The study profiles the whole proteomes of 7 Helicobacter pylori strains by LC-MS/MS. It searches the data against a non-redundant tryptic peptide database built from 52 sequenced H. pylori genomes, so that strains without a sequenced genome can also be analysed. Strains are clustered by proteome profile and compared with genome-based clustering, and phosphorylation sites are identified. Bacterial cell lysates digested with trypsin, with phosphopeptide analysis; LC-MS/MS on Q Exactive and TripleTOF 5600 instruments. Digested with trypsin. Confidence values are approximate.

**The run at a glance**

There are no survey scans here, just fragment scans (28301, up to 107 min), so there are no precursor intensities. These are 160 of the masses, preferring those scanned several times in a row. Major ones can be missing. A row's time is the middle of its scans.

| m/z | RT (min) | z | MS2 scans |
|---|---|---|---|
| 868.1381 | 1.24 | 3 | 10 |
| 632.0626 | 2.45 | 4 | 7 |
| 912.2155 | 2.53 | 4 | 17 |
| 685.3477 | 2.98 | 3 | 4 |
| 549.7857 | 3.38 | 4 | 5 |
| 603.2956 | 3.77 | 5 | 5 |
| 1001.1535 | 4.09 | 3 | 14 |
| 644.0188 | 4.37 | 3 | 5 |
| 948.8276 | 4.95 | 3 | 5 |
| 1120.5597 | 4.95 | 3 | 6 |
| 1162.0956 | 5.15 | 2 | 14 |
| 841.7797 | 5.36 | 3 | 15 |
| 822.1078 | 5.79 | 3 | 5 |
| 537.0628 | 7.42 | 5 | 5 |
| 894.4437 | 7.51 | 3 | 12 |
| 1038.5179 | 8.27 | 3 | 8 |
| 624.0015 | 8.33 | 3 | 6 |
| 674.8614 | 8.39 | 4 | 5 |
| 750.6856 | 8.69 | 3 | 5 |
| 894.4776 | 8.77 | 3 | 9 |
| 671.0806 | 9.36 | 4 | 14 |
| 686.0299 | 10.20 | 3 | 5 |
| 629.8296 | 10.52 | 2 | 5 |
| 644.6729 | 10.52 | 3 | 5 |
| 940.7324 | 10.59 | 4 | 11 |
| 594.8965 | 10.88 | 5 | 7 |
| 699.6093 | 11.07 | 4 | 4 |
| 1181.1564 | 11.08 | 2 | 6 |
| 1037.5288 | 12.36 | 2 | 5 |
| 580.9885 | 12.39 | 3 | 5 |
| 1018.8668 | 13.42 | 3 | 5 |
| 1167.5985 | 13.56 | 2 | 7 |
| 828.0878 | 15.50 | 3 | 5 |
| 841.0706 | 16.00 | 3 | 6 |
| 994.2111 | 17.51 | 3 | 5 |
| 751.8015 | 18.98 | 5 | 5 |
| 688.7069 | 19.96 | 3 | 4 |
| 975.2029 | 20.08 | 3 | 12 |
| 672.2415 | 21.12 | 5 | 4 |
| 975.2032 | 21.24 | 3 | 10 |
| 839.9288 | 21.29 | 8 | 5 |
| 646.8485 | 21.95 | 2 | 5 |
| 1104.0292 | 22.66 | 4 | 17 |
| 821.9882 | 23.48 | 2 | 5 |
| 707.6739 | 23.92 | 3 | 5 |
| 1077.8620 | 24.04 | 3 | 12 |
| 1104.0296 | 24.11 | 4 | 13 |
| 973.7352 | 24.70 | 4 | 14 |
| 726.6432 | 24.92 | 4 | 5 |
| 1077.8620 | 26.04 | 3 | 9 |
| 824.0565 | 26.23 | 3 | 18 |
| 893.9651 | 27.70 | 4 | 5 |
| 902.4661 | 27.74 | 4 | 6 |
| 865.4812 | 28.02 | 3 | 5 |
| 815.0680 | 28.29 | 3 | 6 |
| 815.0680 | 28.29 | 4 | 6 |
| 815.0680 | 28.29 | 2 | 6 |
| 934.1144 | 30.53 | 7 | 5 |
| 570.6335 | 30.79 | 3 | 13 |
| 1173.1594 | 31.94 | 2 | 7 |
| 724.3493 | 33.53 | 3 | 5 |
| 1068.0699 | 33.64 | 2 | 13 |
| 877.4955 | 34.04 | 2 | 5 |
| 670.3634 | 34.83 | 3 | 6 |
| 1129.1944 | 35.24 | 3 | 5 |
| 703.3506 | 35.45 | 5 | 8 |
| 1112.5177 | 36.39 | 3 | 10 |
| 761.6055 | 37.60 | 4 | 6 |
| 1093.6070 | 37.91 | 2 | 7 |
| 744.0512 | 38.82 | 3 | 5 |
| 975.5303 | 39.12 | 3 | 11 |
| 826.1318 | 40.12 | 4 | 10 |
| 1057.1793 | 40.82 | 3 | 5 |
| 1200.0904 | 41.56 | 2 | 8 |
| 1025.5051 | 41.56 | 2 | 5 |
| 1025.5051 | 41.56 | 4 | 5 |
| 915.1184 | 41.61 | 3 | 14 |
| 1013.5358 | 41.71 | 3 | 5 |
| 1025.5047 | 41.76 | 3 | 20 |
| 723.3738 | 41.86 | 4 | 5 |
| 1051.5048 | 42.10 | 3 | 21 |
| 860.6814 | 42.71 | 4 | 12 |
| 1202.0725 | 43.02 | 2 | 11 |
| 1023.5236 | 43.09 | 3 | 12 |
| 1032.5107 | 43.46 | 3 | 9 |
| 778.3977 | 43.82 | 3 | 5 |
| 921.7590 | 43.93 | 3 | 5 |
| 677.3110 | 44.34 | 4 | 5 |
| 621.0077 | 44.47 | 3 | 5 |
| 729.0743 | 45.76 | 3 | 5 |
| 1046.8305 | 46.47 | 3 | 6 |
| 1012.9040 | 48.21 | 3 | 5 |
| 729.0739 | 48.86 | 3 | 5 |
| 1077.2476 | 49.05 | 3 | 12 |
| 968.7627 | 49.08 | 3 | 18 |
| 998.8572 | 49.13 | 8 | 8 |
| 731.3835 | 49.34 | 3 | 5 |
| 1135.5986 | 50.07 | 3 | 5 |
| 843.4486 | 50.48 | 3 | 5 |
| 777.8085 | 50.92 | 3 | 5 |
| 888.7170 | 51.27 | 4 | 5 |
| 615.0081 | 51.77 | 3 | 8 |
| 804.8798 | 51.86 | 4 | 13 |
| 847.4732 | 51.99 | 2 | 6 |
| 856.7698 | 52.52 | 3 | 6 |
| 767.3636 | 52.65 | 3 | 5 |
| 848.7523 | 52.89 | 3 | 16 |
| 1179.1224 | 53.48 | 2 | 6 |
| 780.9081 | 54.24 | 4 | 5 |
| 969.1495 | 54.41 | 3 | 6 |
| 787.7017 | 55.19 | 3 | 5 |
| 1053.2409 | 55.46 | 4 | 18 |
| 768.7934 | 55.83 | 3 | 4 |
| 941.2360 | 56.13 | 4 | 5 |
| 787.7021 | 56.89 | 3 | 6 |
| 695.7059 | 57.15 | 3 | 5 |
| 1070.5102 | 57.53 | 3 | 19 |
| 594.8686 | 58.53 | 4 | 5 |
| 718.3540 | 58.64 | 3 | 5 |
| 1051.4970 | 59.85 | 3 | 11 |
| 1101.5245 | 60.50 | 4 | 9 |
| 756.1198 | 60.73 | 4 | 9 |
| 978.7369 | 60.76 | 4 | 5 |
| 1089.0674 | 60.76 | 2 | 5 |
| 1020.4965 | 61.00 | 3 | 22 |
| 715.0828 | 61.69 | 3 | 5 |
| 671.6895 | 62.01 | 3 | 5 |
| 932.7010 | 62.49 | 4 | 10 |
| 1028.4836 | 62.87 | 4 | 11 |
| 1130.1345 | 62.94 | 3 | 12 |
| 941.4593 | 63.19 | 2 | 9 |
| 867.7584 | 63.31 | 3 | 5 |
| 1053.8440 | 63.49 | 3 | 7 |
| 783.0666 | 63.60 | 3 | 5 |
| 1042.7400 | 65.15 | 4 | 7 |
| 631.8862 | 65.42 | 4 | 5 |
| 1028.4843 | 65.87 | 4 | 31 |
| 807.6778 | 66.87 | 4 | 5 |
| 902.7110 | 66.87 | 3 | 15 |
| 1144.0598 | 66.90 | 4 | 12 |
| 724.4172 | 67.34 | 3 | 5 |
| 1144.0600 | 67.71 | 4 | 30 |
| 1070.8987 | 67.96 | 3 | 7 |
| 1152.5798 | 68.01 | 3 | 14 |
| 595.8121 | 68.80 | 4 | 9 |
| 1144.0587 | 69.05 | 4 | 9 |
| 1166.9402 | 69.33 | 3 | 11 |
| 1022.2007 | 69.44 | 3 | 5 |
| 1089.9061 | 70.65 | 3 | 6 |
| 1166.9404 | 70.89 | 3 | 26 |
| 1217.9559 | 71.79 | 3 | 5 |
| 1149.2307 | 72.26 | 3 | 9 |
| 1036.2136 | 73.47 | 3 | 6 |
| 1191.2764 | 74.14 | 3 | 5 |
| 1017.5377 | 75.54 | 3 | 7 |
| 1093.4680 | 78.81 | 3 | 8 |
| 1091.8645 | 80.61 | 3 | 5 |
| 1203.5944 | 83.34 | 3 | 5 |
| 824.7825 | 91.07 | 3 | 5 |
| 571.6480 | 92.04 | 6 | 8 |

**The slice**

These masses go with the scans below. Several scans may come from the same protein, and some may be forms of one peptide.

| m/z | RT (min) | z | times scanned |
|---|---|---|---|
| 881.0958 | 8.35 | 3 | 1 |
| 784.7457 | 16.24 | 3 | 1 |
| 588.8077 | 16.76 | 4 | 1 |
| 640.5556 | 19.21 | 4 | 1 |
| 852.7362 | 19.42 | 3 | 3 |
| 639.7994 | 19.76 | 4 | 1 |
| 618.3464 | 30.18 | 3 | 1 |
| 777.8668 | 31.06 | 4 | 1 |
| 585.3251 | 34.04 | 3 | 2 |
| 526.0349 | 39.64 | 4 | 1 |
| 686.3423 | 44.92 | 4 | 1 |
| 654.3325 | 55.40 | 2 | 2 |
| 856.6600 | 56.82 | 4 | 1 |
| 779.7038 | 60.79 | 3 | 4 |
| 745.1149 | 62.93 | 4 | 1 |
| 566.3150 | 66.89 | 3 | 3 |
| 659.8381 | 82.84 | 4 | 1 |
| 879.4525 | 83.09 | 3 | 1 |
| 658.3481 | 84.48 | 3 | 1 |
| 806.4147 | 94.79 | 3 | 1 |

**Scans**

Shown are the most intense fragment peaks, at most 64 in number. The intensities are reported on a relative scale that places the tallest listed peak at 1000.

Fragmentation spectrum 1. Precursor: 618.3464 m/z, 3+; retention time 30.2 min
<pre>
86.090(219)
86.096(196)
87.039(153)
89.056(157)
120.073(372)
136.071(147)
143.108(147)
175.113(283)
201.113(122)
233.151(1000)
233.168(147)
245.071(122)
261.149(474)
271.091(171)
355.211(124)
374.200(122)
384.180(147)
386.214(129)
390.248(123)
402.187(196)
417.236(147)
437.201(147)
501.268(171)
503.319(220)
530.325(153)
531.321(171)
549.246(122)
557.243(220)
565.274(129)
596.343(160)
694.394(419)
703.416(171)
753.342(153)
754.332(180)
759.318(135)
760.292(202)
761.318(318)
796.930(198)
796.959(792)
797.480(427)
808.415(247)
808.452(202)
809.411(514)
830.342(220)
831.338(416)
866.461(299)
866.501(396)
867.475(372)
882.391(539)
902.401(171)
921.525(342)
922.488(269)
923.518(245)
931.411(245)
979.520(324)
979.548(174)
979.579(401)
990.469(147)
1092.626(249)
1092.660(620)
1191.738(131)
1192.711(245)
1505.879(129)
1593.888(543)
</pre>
Call: FLSGSGLVLIYEALSKR (high, 90%)
From: Glucokinase (glk, O25731)
Fragment matches:
ion	m/z
imm. L/I	86.096
a2	233.168
y3	390.248
y6	703.416
y15^2+	796.959
y7	866.461
y8	979.548
y9	1092.626
y14	1505.879

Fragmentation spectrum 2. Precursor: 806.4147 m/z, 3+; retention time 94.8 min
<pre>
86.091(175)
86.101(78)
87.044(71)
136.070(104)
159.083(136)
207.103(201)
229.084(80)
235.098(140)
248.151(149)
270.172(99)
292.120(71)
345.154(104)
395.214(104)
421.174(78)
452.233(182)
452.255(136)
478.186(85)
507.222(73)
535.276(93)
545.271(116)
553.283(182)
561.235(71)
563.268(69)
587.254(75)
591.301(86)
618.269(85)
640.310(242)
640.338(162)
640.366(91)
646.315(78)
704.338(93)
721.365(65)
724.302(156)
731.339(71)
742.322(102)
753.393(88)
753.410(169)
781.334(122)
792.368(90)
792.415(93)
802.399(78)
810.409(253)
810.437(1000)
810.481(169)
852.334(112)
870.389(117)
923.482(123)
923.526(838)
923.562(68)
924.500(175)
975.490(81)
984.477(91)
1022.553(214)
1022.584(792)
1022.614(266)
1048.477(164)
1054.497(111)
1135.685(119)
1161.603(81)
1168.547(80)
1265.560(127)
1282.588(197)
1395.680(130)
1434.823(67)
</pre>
Call: AYWGTYGALANNIVIGLSTGFTK (very high, 99%)
From: a variant or close relative of Large ribosomal subunit protein uL6 (rplF, P56034)
Fragment matches:
ion	m/z
y4	452.255
b5-H2O	561.235
y6	640.338
b6-H2O	724.302
b6	742.322
y7	753.410
b7-H2O	781.334
y8-H2O	792.415
y8	810.437
b8	870.389
y9	923.526
y10	1022.584
b10	1054.497
y11	1135.685
b11	1168.547
b12-NH3	1265.560
b12	1282.588
b13	1395.680
y14	1434.823

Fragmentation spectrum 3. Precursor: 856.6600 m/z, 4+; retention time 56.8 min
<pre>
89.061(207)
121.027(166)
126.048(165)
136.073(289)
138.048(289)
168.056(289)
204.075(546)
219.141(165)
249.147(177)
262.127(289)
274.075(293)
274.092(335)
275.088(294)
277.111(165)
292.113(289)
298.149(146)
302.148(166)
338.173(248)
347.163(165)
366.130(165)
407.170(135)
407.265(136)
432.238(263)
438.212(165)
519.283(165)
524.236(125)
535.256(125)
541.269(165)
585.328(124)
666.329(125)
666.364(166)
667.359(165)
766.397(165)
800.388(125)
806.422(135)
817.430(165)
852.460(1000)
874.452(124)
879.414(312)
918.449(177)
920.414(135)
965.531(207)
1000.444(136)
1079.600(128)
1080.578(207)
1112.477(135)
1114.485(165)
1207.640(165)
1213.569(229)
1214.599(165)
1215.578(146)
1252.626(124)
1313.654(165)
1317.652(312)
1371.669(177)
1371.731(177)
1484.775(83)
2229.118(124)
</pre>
Call: VTHPISEDYGNVFEYGMIYQN[Deamidated]LSVFSGLDK (moderate, 70%) or VTHPISEDYGNVFEYGMIYQ[Deamidated]NLSVFSGLDK (very low, 10%) or VTHPISEDYGNVFEYGMIYQNLSVFSGLDK at M+1 (very low, 5%)
From: TonB-dependent receptor (F7218_02900, A0A7K1P045)
Fragment matches for the first candidate:
ion	m/z
imm. Y	136.073
y4	432.238
y5	519.283
y8	852.460
b8	879.414
y16^2+	918.449
y9	965.531
y10	1080.578
b11	1213.569
y12	1371.669
y13	1484.775

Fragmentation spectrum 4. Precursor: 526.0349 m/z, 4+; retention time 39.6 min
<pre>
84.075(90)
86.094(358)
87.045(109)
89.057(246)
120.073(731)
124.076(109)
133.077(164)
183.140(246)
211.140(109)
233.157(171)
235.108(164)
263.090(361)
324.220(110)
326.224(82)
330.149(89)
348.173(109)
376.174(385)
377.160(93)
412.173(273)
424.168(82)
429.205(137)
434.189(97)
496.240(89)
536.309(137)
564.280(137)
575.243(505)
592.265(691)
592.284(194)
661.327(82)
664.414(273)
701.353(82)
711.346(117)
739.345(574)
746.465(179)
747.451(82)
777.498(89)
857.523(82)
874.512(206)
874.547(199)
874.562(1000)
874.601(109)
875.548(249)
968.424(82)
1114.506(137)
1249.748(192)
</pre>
Call: KGENYFLDFIPIIFTRK (very high, 99%)
From: a variant or close relative of Metalloendopeptidase like protein (NCTC13338_01021, A0A377IRH3)
Fragment matches:
ion	m/z
imm. L/I	86.094
b4	429.205
a5	564.280
b5-NH3	575.243
b5	592.265
y5	664.414
a6	711.346
b6	739.345
y6	777.498
y7-NH3	857.523
y7	874.547
b9	1114.506
y10	1249.748

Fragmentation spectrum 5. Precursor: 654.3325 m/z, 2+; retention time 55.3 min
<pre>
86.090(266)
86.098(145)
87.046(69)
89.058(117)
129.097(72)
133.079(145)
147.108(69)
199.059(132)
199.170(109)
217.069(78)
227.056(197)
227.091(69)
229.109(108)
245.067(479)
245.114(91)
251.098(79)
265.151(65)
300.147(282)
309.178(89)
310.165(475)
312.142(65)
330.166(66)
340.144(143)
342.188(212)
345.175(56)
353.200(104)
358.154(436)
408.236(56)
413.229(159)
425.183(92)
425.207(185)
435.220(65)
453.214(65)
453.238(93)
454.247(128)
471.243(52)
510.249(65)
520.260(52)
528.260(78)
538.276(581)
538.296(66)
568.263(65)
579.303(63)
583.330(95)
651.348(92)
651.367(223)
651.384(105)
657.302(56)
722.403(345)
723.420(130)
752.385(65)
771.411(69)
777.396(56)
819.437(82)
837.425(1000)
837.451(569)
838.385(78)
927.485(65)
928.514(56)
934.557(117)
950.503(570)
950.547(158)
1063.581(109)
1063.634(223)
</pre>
Call: EDLLDALLDYK (very high, 99%)
From: 3-deoxy-D-manno-octulosonic acid transferase (DD776_05165, A0A496JDJ6)
Fragment matches:
ion	m/z
imm. L/I	86.098
a3	330.166
b3-H2O	340.144
y6-NH3^2+	353.200
b3	358.154
y3	425.207
b4-H2O	453.238
b4	471.243
y4	538.296
b5-H2O	568.263
y5	651.367
b6	657.302
y6	722.403
b7-H2O	752.385
y7-H2O	819.437
y7	837.425
y8	950.503
y9	1063.581

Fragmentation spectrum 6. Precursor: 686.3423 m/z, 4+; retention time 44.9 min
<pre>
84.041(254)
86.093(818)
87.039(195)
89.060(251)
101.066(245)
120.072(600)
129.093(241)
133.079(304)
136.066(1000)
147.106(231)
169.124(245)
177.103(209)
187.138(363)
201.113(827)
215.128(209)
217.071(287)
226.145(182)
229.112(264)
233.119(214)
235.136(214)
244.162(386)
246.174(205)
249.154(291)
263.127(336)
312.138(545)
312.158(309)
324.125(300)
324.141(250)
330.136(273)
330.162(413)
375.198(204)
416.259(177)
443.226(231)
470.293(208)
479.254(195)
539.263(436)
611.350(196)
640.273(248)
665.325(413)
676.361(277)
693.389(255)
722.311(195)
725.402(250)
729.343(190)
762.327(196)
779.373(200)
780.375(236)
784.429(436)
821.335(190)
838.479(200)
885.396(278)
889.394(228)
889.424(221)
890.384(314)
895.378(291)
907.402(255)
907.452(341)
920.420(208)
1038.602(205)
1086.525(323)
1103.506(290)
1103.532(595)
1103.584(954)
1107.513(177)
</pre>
Call: DTLIYPYSFYVYLPVQNGENFAK at M+1 (low, 60%)
From: Succinyldiaminopimelate transaminase (HG562_03775, A0AAE7PJJ4), if the peptide is right
Fragment matches:
ion	m/z
imm. L/I	86.093
y2-NH3^2+	101.066
b3-H2O	312.158
b3	330.162
y4	479.254
y6	665.325
y7-NH3	762.327
y7	779.373
y7 isotope	780.375
y8-H2O	889.424
y8-NH3	890.384
y8	907.402
y10-NH3	1086.525
y10	1103.532

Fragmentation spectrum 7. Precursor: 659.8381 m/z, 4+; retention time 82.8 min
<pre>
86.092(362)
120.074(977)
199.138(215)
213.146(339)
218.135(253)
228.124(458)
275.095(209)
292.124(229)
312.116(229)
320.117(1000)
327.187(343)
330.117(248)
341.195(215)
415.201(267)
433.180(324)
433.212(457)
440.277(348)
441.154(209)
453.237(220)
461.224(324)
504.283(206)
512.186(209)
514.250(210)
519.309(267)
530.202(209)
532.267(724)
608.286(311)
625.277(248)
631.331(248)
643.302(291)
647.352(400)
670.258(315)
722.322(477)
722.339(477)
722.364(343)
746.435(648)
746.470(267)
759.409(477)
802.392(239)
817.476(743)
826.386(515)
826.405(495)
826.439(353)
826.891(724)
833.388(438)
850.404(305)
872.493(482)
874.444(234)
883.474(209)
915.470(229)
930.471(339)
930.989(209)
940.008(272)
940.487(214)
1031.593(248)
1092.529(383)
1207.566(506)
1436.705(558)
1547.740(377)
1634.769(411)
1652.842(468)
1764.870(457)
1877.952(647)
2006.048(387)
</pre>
Call: DGFIVVQLISQTKDELQNFNEAK (very high, 99%)
From: a variant or close relative of Peptidylprolyl isomerase (HGK51_04765, A0ABD7CCM7)
Fragment matches:
ion	m/z
a3	292.124
b4-H2O	415.201
b4	433.212
a5	504.283
b5	532.267
y6	722.339
b7	759.409
y14^2+	826.405
y7-NH3	833.388
y7	850.404
b8	872.493
y15-NH3^2+	874.444
y16-H2O^2+	930.471
y16-NH3^2+	930.989
y9	1092.529
y10	1207.566
y12	1436.705
y13-NH3	1547.740
y14-NH3	1634.769
y15	1764.870
y16	1877.952
y17	2006.048

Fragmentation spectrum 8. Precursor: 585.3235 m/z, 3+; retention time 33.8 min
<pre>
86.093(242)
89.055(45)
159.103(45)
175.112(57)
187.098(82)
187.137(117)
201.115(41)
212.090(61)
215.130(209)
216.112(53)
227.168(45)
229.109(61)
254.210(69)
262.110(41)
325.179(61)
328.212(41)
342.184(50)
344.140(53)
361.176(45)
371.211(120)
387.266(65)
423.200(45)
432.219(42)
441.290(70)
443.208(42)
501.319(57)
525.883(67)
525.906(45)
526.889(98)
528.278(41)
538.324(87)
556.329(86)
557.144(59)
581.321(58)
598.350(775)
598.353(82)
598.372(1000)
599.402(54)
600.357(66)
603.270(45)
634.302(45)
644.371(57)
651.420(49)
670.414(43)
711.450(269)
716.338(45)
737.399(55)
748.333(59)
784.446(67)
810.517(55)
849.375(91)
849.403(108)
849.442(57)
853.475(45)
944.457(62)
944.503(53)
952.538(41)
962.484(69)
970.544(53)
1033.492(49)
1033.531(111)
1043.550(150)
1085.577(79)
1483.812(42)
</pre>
Call: TLLLDIDC[Carbamidomethyl]VIPNIVR (very high, 99%)
From: 5'-3' exonuclease (EC574_01145, A0A438ZPR3)
Fragment matches:
ion	m/z
imm. L/I	86.093
y3	387.266
y4	501.319
b5-H2O	538.324
b5	556.329
y5	598.372
b6-H2O	651.420
y6	711.450
b7	784.446
y7	810.517
b8	944.457
y8	970.544
b9	1043.550
y9	1085.577

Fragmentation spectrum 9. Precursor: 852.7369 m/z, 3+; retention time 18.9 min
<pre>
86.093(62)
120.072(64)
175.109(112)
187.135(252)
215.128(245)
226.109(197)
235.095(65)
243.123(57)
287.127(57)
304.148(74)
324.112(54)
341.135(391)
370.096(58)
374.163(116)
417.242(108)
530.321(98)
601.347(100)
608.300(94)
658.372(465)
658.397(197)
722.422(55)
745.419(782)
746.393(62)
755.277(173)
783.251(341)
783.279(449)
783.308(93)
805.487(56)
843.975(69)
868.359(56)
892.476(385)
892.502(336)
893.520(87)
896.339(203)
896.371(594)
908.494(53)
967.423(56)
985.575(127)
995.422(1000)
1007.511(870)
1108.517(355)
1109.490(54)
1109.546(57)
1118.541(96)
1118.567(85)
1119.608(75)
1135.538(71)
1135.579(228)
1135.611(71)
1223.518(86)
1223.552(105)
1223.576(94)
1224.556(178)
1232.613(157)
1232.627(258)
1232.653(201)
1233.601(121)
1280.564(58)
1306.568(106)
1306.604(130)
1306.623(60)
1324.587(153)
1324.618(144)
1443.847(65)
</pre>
Call: C[Pyro-carbamidomethyl]EPFEHLVIDTPQDFSGAIIER (moderate, 70%)
From: Large ribosomal subunit assembly factor BipA (bipA, O25225), if the peptide is right
Fragment matches:
ion	m/z
y3	417.242
y4	530.321
y11-NH3^2+	608.300
y6	658.397
y7	745.419
a6	755.277
b6	783.279
y8	892.476
b7	896.371
b8	995.422
y9	1007.511
b9	1108.517
y10-NH3	1118.541
y10	1135.579
b10	1223.552
y11	1232.627
b11-H2O	1306.568
b11	1324.587

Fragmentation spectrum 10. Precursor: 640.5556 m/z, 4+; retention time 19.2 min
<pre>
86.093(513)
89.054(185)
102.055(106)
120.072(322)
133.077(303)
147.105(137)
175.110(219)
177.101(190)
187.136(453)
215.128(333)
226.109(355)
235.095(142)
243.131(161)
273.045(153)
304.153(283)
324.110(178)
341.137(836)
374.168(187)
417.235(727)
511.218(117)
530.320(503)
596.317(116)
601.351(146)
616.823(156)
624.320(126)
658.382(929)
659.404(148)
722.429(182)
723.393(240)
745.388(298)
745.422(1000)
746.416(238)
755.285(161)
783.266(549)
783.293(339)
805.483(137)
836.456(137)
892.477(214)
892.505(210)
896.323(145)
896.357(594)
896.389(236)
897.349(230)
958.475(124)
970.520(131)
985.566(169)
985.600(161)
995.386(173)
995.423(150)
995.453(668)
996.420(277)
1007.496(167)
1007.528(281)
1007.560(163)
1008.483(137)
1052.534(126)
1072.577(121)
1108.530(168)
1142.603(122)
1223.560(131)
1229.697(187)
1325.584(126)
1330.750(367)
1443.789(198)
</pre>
Call: C[Carbamidomethyl]EPFEHLVVDTPQDFSGAIIER (high, 90%)
From: a variant or close relative of Large ribosomal subunit assembly factor BipA (bipA, O25225)
Fragment matches:
ion	m/z
imm. E	102.055
y4	530.320
y11^2+	616.823
y6	658.382
y7	745.422
y8	892.477
y9	1007.528

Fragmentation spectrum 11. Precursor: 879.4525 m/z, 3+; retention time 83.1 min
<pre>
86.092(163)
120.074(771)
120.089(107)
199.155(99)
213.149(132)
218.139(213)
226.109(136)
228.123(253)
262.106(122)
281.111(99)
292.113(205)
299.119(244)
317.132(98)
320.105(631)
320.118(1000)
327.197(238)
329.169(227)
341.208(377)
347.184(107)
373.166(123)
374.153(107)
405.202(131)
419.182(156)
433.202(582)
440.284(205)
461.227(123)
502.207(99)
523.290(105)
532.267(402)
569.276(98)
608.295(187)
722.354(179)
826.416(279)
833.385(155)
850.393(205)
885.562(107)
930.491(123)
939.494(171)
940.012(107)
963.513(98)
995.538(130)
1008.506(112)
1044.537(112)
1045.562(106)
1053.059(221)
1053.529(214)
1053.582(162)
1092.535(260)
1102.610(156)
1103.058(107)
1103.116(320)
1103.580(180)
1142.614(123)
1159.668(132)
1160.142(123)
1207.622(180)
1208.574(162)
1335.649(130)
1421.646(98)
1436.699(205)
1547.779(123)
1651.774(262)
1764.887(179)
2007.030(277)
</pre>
Same neutral mass as scan 7, in a different charge state and at about the same time. Shared peaks include scan 7's b4, b5, y6, y7, y9, y12, y14^2+ and y15.
Call: DGFIVVQLISQTKDELQNFNEAK (very high, 99%)
From: a variant or close relative of Peptidylprolyl isomerase (HGK51_04765, A0ABD7CCM7)
Fragment matches:
ion	m/z
b3	320.118
b4	433.202
internal-IVVQ	440.284
y4	461.227
b5	532.267
y5	608.295
y6	722.354
y14^2+	826.416
y7-NH3	833.385
y7	850.393
y16-H2O^2+	930.491
y16^2+	939.494
y18-NH3^2+	1044.537
y18^2+	1053.059
y9	1092.535
y11	1335.649
y12	1436.699
y14	1651.774
y15	1764.887

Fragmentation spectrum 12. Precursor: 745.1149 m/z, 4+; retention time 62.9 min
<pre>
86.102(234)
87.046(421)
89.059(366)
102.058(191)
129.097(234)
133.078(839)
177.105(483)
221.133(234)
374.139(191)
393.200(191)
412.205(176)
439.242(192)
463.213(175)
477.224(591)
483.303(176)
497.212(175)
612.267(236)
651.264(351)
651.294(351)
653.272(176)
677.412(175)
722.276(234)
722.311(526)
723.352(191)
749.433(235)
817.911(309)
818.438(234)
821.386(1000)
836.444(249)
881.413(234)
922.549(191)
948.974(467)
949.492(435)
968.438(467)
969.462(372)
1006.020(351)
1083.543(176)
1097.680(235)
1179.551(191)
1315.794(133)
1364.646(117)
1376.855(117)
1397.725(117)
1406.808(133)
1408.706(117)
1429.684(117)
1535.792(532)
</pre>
Call: IDKPAAEPDRVVDEVFDLFVAM[Oxidation]GANDK (high, 90%)
From: a variant or close relative of Large ribosomal subunit assembly factor BipA (bipA, O25225)
Fragment matches:
ion	m/z
y6	651.264
y7	722.311
b15^2+	817.911
y8	821.386
b17^2+	948.974
y9	968.438
y11-NH3	1179.551
b14	1535.792

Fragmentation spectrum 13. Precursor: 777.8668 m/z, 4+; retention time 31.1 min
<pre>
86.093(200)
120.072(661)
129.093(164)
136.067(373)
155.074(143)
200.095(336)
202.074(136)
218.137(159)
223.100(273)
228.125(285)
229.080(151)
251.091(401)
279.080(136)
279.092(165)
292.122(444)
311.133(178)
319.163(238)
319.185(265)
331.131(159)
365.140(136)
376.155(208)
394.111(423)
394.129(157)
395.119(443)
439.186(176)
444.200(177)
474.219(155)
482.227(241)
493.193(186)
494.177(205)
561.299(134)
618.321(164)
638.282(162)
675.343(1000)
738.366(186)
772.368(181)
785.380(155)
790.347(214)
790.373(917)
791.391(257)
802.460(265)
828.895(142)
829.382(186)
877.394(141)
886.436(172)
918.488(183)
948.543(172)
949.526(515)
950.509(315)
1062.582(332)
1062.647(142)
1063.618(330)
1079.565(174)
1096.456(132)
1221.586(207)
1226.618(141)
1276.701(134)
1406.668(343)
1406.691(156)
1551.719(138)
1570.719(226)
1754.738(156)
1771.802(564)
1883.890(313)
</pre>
Call: GAAFYQVINNFINSYGQDTSKN[Deamidated]GGGNATAK (high, 90%)
From: TonB-dependent receptor (F7218_02900, A0A7K1P045)
Fragment matches:
ion	m/z
y6	561.299
y7	618.321
b6	638.282
y8	675.343
y9-H2O	772.368
y9	790.373
y18-NH3^2+	877.394
y13	1221.586
y15	1406.668
y16-H2O	1551.719
y19	1883.890

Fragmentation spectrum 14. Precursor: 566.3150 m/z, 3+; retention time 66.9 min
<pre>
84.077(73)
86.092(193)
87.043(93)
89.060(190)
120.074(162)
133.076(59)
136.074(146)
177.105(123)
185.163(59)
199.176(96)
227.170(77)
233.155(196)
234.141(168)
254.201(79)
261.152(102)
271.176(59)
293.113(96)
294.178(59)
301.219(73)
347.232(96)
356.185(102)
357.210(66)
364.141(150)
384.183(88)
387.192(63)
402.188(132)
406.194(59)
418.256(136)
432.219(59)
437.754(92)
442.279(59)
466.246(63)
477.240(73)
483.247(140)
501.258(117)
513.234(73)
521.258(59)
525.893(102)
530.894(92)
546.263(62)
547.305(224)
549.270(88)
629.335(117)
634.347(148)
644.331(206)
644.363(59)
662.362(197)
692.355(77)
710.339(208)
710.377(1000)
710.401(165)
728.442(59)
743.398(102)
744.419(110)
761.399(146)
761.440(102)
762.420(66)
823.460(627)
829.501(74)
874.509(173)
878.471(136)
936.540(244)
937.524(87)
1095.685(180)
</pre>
Compared with scan 1, this peptide measures about 156.09 Da lighter. Shifted by that mass: that scan's y7 to 710.377 (y6 here), y8 to 823.460 (y7 here), y9 to 936.540 (y8 here).
Call: FLSGSGLVLIYEALSK (very high, 99%)
From: Glucokinase (glk, O25731)
Fragment matches:
ion	m/z
imm. Y	136.074
y2	234.141
internal-YE	293.113
y3	347.232
internal-IYEA	477.240
y5	547.305
b6	549.270
b7-H2O	644.331
b7	662.362
y6-H2O	692.355
y6	710.377
y14-NH3^2+	710.401
b8-H2O	743.398
y7	823.460
b9	874.509
y8	936.540

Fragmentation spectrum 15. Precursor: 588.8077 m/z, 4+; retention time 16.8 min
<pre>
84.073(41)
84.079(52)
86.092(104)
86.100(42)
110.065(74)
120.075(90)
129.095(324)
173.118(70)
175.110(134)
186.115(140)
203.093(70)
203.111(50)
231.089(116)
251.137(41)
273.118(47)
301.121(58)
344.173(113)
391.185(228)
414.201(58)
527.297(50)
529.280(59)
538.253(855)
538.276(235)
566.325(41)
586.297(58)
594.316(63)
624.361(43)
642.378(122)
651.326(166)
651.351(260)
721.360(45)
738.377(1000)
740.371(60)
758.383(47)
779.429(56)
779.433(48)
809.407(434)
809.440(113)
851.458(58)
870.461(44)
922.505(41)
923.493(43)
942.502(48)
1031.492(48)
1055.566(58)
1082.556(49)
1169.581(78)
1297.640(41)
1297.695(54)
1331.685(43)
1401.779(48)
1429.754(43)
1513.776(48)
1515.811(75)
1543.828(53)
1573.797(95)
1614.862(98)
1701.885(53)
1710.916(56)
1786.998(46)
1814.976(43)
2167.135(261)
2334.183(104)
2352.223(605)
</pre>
Call: GKTELIHYIKSC[Carbamidomethyl]LASLFTDR (very high, 99%)
From: Phosphoenolpyruvate synthase (ppsA, P56070)
Fragment matches:
ion	m/z
imm. K-NH3	84.079
y2-NH3	273.118
internal-LIHY	527.297
y4	538.253
b6-H2O	624.361
b6	642.378
y5	651.351
y6-NH3	721.360
y6	738.377
b7	779.433
y7	809.407
b15^2+	851.458
y8	922.505
b8	942.502
y10	1169.581
y11	1297.640
b13	1543.828
y13	1573.797
b14	1614.862
b15	1701.885
b16	1814.976
y18	2167.135
p	2352.223

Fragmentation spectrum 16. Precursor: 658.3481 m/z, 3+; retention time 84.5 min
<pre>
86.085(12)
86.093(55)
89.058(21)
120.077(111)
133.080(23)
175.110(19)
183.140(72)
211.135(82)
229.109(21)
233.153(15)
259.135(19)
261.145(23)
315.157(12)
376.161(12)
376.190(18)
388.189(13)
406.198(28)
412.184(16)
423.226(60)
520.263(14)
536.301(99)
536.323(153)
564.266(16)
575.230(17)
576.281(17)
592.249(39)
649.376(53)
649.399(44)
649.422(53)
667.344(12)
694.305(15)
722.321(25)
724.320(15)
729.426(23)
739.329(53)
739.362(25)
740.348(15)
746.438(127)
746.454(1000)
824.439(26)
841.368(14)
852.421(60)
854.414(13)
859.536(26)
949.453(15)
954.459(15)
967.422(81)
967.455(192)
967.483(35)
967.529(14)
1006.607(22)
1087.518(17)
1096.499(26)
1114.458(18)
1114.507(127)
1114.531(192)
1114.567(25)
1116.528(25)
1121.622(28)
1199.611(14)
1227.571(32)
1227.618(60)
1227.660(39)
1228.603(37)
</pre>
Compared with scan 4, the neutral mass is about 128.09 Da lighter. The peaks in common include scan 4's b6 and b9. Shifted by that mass: that scan's y5 to 536.323 (y4 here), y6 to 649.399 (y5 here), y7 to 746.454 (y6 here).
Call: KGENYFLDFIPIIFTR (high, 90%)
From: a variant or close relative of Metalloendopeptidase like protein (NCTC13338_01021, A0A377IRH3)
Fragment matches:
ion	m/z
imm. L/I	86.093
b4-NH3	412.184
y4	536.323
y5	649.399
b6-NH3	722.321
y6-NH3	729.426
b6	739.329
y6	746.454
b7	852.421
y7	859.536
b8-H2O	949.453
b8	967.455
y8	1006.607
b9-H2O	1096.499
b9	1114.531
y9	1121.622
a10	1199.611
b10	1227.618

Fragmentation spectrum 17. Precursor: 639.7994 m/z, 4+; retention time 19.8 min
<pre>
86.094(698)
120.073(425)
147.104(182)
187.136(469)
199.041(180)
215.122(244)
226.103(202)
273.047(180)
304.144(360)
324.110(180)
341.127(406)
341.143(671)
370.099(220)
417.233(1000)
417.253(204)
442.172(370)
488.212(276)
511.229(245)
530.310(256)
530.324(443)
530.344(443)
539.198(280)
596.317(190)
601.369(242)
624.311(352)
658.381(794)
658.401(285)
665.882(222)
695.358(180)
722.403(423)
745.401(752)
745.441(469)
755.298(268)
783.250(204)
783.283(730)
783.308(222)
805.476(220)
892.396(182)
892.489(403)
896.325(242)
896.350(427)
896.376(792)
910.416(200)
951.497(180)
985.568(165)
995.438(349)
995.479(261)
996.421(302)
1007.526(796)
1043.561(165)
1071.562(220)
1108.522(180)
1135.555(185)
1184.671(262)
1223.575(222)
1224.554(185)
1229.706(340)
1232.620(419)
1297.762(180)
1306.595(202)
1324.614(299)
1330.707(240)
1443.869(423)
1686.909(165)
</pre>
Call: C[Pyro-carbamidomethyl]EPFEHLVIDTPQDFSGAIIER (moderate, 70%)
From: Large ribosomal subunit assembly factor BipA (bipA, O25225), if the peptide is right
Fragment matches:
ion	m/z
imm. L/I	86.094
y3	417.253
internal-PQDF	488.212
internal-PFEH	511.229
y4	530.324
y5	601.369
internal-PFEHL	624.311
y6	658.381
b6	783.283
y8	892.489
b7	896.350
b8	995.438
y9	1007.526
b9	1108.522
y10	1135.555
y11	1232.620
b11-H2O	1306.595

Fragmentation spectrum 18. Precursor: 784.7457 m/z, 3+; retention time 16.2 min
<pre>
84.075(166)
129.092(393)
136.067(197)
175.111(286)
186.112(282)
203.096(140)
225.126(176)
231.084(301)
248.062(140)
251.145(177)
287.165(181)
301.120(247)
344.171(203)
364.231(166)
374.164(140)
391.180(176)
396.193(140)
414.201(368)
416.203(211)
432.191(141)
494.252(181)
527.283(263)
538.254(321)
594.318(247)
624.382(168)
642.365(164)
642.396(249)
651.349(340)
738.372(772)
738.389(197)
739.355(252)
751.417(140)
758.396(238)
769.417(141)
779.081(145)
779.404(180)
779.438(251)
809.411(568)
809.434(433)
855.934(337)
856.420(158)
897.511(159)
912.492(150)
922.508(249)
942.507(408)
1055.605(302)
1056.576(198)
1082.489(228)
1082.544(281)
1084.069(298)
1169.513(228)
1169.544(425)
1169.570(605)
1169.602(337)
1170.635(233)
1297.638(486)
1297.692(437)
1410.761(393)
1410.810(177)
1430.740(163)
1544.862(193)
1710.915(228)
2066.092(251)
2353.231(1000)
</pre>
Same neutral mass as scan 15, in a different charge state. Recurring here: scan 15's b8, y4, y5, y6, y7, y8, y10 and y11.
Call: GKTELIHYIKSC[Carbamidomethyl]LASLFTDR (very high, 99%)
From: Phosphoenolpyruvate synthase (ppsA, P56070)
Fragment matches:
ion	m/z
y3-NH3	374.164
internal-SC[Carbamidomethyl]LA	432.191
y4	538.254
b6-H2O	624.382
y5	651.349
y6	738.372
p-NH3^3+	779.081
b7	779.438
y7	809.411
y14^2+	855.934
y15^2+	912.492
y8	922.508
b8	942.507
b9	1055.605
y9	1082.544
y18^2+	1084.069
y10	1169.570
y11	1297.638
y12	1410.761
b12	1430.740
y17	2066.092

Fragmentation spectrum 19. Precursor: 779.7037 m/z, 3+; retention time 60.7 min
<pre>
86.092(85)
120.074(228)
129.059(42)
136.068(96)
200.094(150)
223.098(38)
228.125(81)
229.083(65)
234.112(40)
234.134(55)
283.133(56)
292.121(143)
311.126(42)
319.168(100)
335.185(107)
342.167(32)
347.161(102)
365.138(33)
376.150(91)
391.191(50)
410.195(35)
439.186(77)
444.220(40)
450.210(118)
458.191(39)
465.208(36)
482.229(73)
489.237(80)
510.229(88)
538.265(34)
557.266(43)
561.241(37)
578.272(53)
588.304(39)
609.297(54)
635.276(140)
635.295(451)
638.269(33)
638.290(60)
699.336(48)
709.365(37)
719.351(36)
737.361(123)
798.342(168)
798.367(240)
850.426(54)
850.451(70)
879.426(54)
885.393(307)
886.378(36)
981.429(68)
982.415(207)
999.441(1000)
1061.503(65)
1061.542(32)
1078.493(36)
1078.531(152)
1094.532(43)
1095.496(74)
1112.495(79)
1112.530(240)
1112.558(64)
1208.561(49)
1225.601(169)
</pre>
Call: GAAFYQVINNFINSYGQDTSK (very high, 99%)
From: TonB-dependent receptor (F7218_02900, A0A7K1P045)
Fragment matches:
ion	m/z
b5	510.229
internal-FYQV	538.265
y5-NH3	561.241
y5	578.272
y6	635.295
b6	638.290
a7	709.365
b7-H2O	719.351
b7	737.361
y7	798.367
y15^2+	850.426
b8	850.451
y8	885.393
y9-H2O	981.429
y9-NH3	982.415
y9	999.441
b10-NH3	1061.503
b10	1078.531
y10-H2O	1094.532
y10-NH3	1095.496
y10	1112.530
b11-NH3	1208.561
b11	1225.601

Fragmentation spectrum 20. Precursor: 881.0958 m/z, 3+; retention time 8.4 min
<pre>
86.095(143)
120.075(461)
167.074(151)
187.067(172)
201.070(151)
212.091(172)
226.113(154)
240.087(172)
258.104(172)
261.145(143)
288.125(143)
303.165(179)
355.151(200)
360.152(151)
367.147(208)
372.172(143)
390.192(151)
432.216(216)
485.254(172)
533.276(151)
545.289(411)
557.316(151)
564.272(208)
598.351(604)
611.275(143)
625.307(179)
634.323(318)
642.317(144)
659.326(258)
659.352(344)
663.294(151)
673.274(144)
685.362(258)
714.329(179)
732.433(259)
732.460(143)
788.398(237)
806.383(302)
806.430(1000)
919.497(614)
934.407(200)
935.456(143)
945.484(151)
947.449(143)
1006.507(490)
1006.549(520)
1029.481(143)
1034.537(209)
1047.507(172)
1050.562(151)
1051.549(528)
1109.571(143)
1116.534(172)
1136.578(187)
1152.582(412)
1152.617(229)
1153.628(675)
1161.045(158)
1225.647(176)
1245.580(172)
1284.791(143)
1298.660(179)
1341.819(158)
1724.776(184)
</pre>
Call: KN[Deamidated]GALISMENGEATAFSLFNIQER (high, 85%)
From: Large ribosomal subunit assembly factor BipA (bipA, O25225)
Fragment matches:
ion	m/z
imm. L/I	86.095
y3	432.216
b6	598.351
y5-NH3	642.317
y5	659.352
y6-H2O	788.398
y6	806.430
y7	919.497
b9	945.484
y8	1006.549
b11	1116.534
y9-NH3	1136.578
b22-NH3^2+	1161.045
b12	1245.580

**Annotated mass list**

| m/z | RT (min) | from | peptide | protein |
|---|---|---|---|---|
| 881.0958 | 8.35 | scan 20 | KN[Deamidated]GALISMENGEATAFSLFNIQER | bipA |
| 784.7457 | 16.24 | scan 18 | GKTELIHYIKSC[Carbamidomethyl]LASLFTDR | ppsA |
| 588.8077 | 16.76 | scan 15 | GKTELIHYIKSC[Carbamidomethyl]LASLFTDR | ppsA |
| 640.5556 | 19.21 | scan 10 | C[Carbamidomethyl]EPFEHLVVDTPQDFSGAIIER | a variant or close relative of bipA |
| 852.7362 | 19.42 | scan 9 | C[Pyro-carbamidomethyl]EPFEHLVIDTPQDFSGAIIER (uncertain) | bipA, if the peptide is right |
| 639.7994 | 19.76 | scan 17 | C[Pyro-carbamidomethyl]EPFEHLVIDTPQDFSGAIIER (uncertain) | bipA, if the peptide is right |
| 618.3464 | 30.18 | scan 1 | FLSGSGLVLIYEALSKR | glk |
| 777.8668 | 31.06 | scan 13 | GAAFYQVINNFINSYGQDTSKN[Deamidated]GGGNATAK | TonB-dependent receptor (A0A7K1P045) |
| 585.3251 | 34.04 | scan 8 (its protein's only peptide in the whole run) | TLLLDIDC[Carbamidomethyl]VIPNIVR | 5'-3' exonuclease (A0A438ZPR3) (rests on one peptide) |
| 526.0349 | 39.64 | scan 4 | KGENYFLDFIPIIFTRK | a variant or close relative of Metalloendopeptidase like protein (A0A377IRH3) |
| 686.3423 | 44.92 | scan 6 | DTLIYPYSFYVYLPVQNGENFAK at M+1 (uncertain) | Succinyldiaminopimelate transaminase (A0AAE7PJJ4), if the peptide is right |
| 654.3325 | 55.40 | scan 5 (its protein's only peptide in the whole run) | EDLLDALLDYK | 3-deoxy-D-manno-octulosonic acid transferase (A0A496JDJ6) (rests on one peptide) |
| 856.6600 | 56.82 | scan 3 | VTHPISEDYGNVFEYGMIYQN[Deamidated]LSVFSGLDK (modification uncertain) | TonB-dependent receptor (A0A7K1P045) |
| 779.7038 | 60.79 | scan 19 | GAAFYQVINNFINSYGQDTSK | TonB-dependent receptor (A0A7K1P045) |
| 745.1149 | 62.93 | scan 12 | IDKPAAEPDRVVDEVFDLFVAM[Oxidation]GANDK | a variant or close relative of bipA |
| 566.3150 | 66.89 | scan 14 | FLSGSGLVLIYEALSK | glk |
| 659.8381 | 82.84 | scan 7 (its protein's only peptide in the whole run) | DGFIVVQLISQTKDELQNFNEAK | a variant or close relative of Peptidylprolyl isomerase (A0ABD7CCM7) (rests on one peptide) |
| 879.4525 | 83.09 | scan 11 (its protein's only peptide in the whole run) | DGFIVVQLISQTKDELQNFNEAK | a variant or close relative of Peptidylprolyl isomerase (A0ABD7CCM7) (rests on one peptide) |
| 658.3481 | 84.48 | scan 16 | KGENYFLDFIPIIFTR | a variant or close relative of Metalloendopeptidase like protein (A0A377IRH3) |
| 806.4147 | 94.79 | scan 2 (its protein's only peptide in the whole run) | AYWGTYGALANNIVIGLSTGFTK | a variant or close relative of rplF (rests on one peptide) |

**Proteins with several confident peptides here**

- Scans 1 and 14: 2 peptides of Glucokinase (glk, O25731). These scans cover residues 197-213 of its 336 residues.
- Scans 3, 13 and 19: 3 peptides of TonB-dependent receptor (F7218_02900, A0A7K1P045). These scans cover residues 458-487 and 654-683 of its 863 residues.
- Scans 4 and 16: 2 peptides of Metalloendopeptidase like protein (NCTC13338_01021, A0A377IRH3) or of its close relatives.
- Scans 10, 12 and 20: 3 peptides of Large ribosomal subunit assembly factor BipA (bipA, O25225) or of its close relatives. Scans 9 and 17 may belong here too.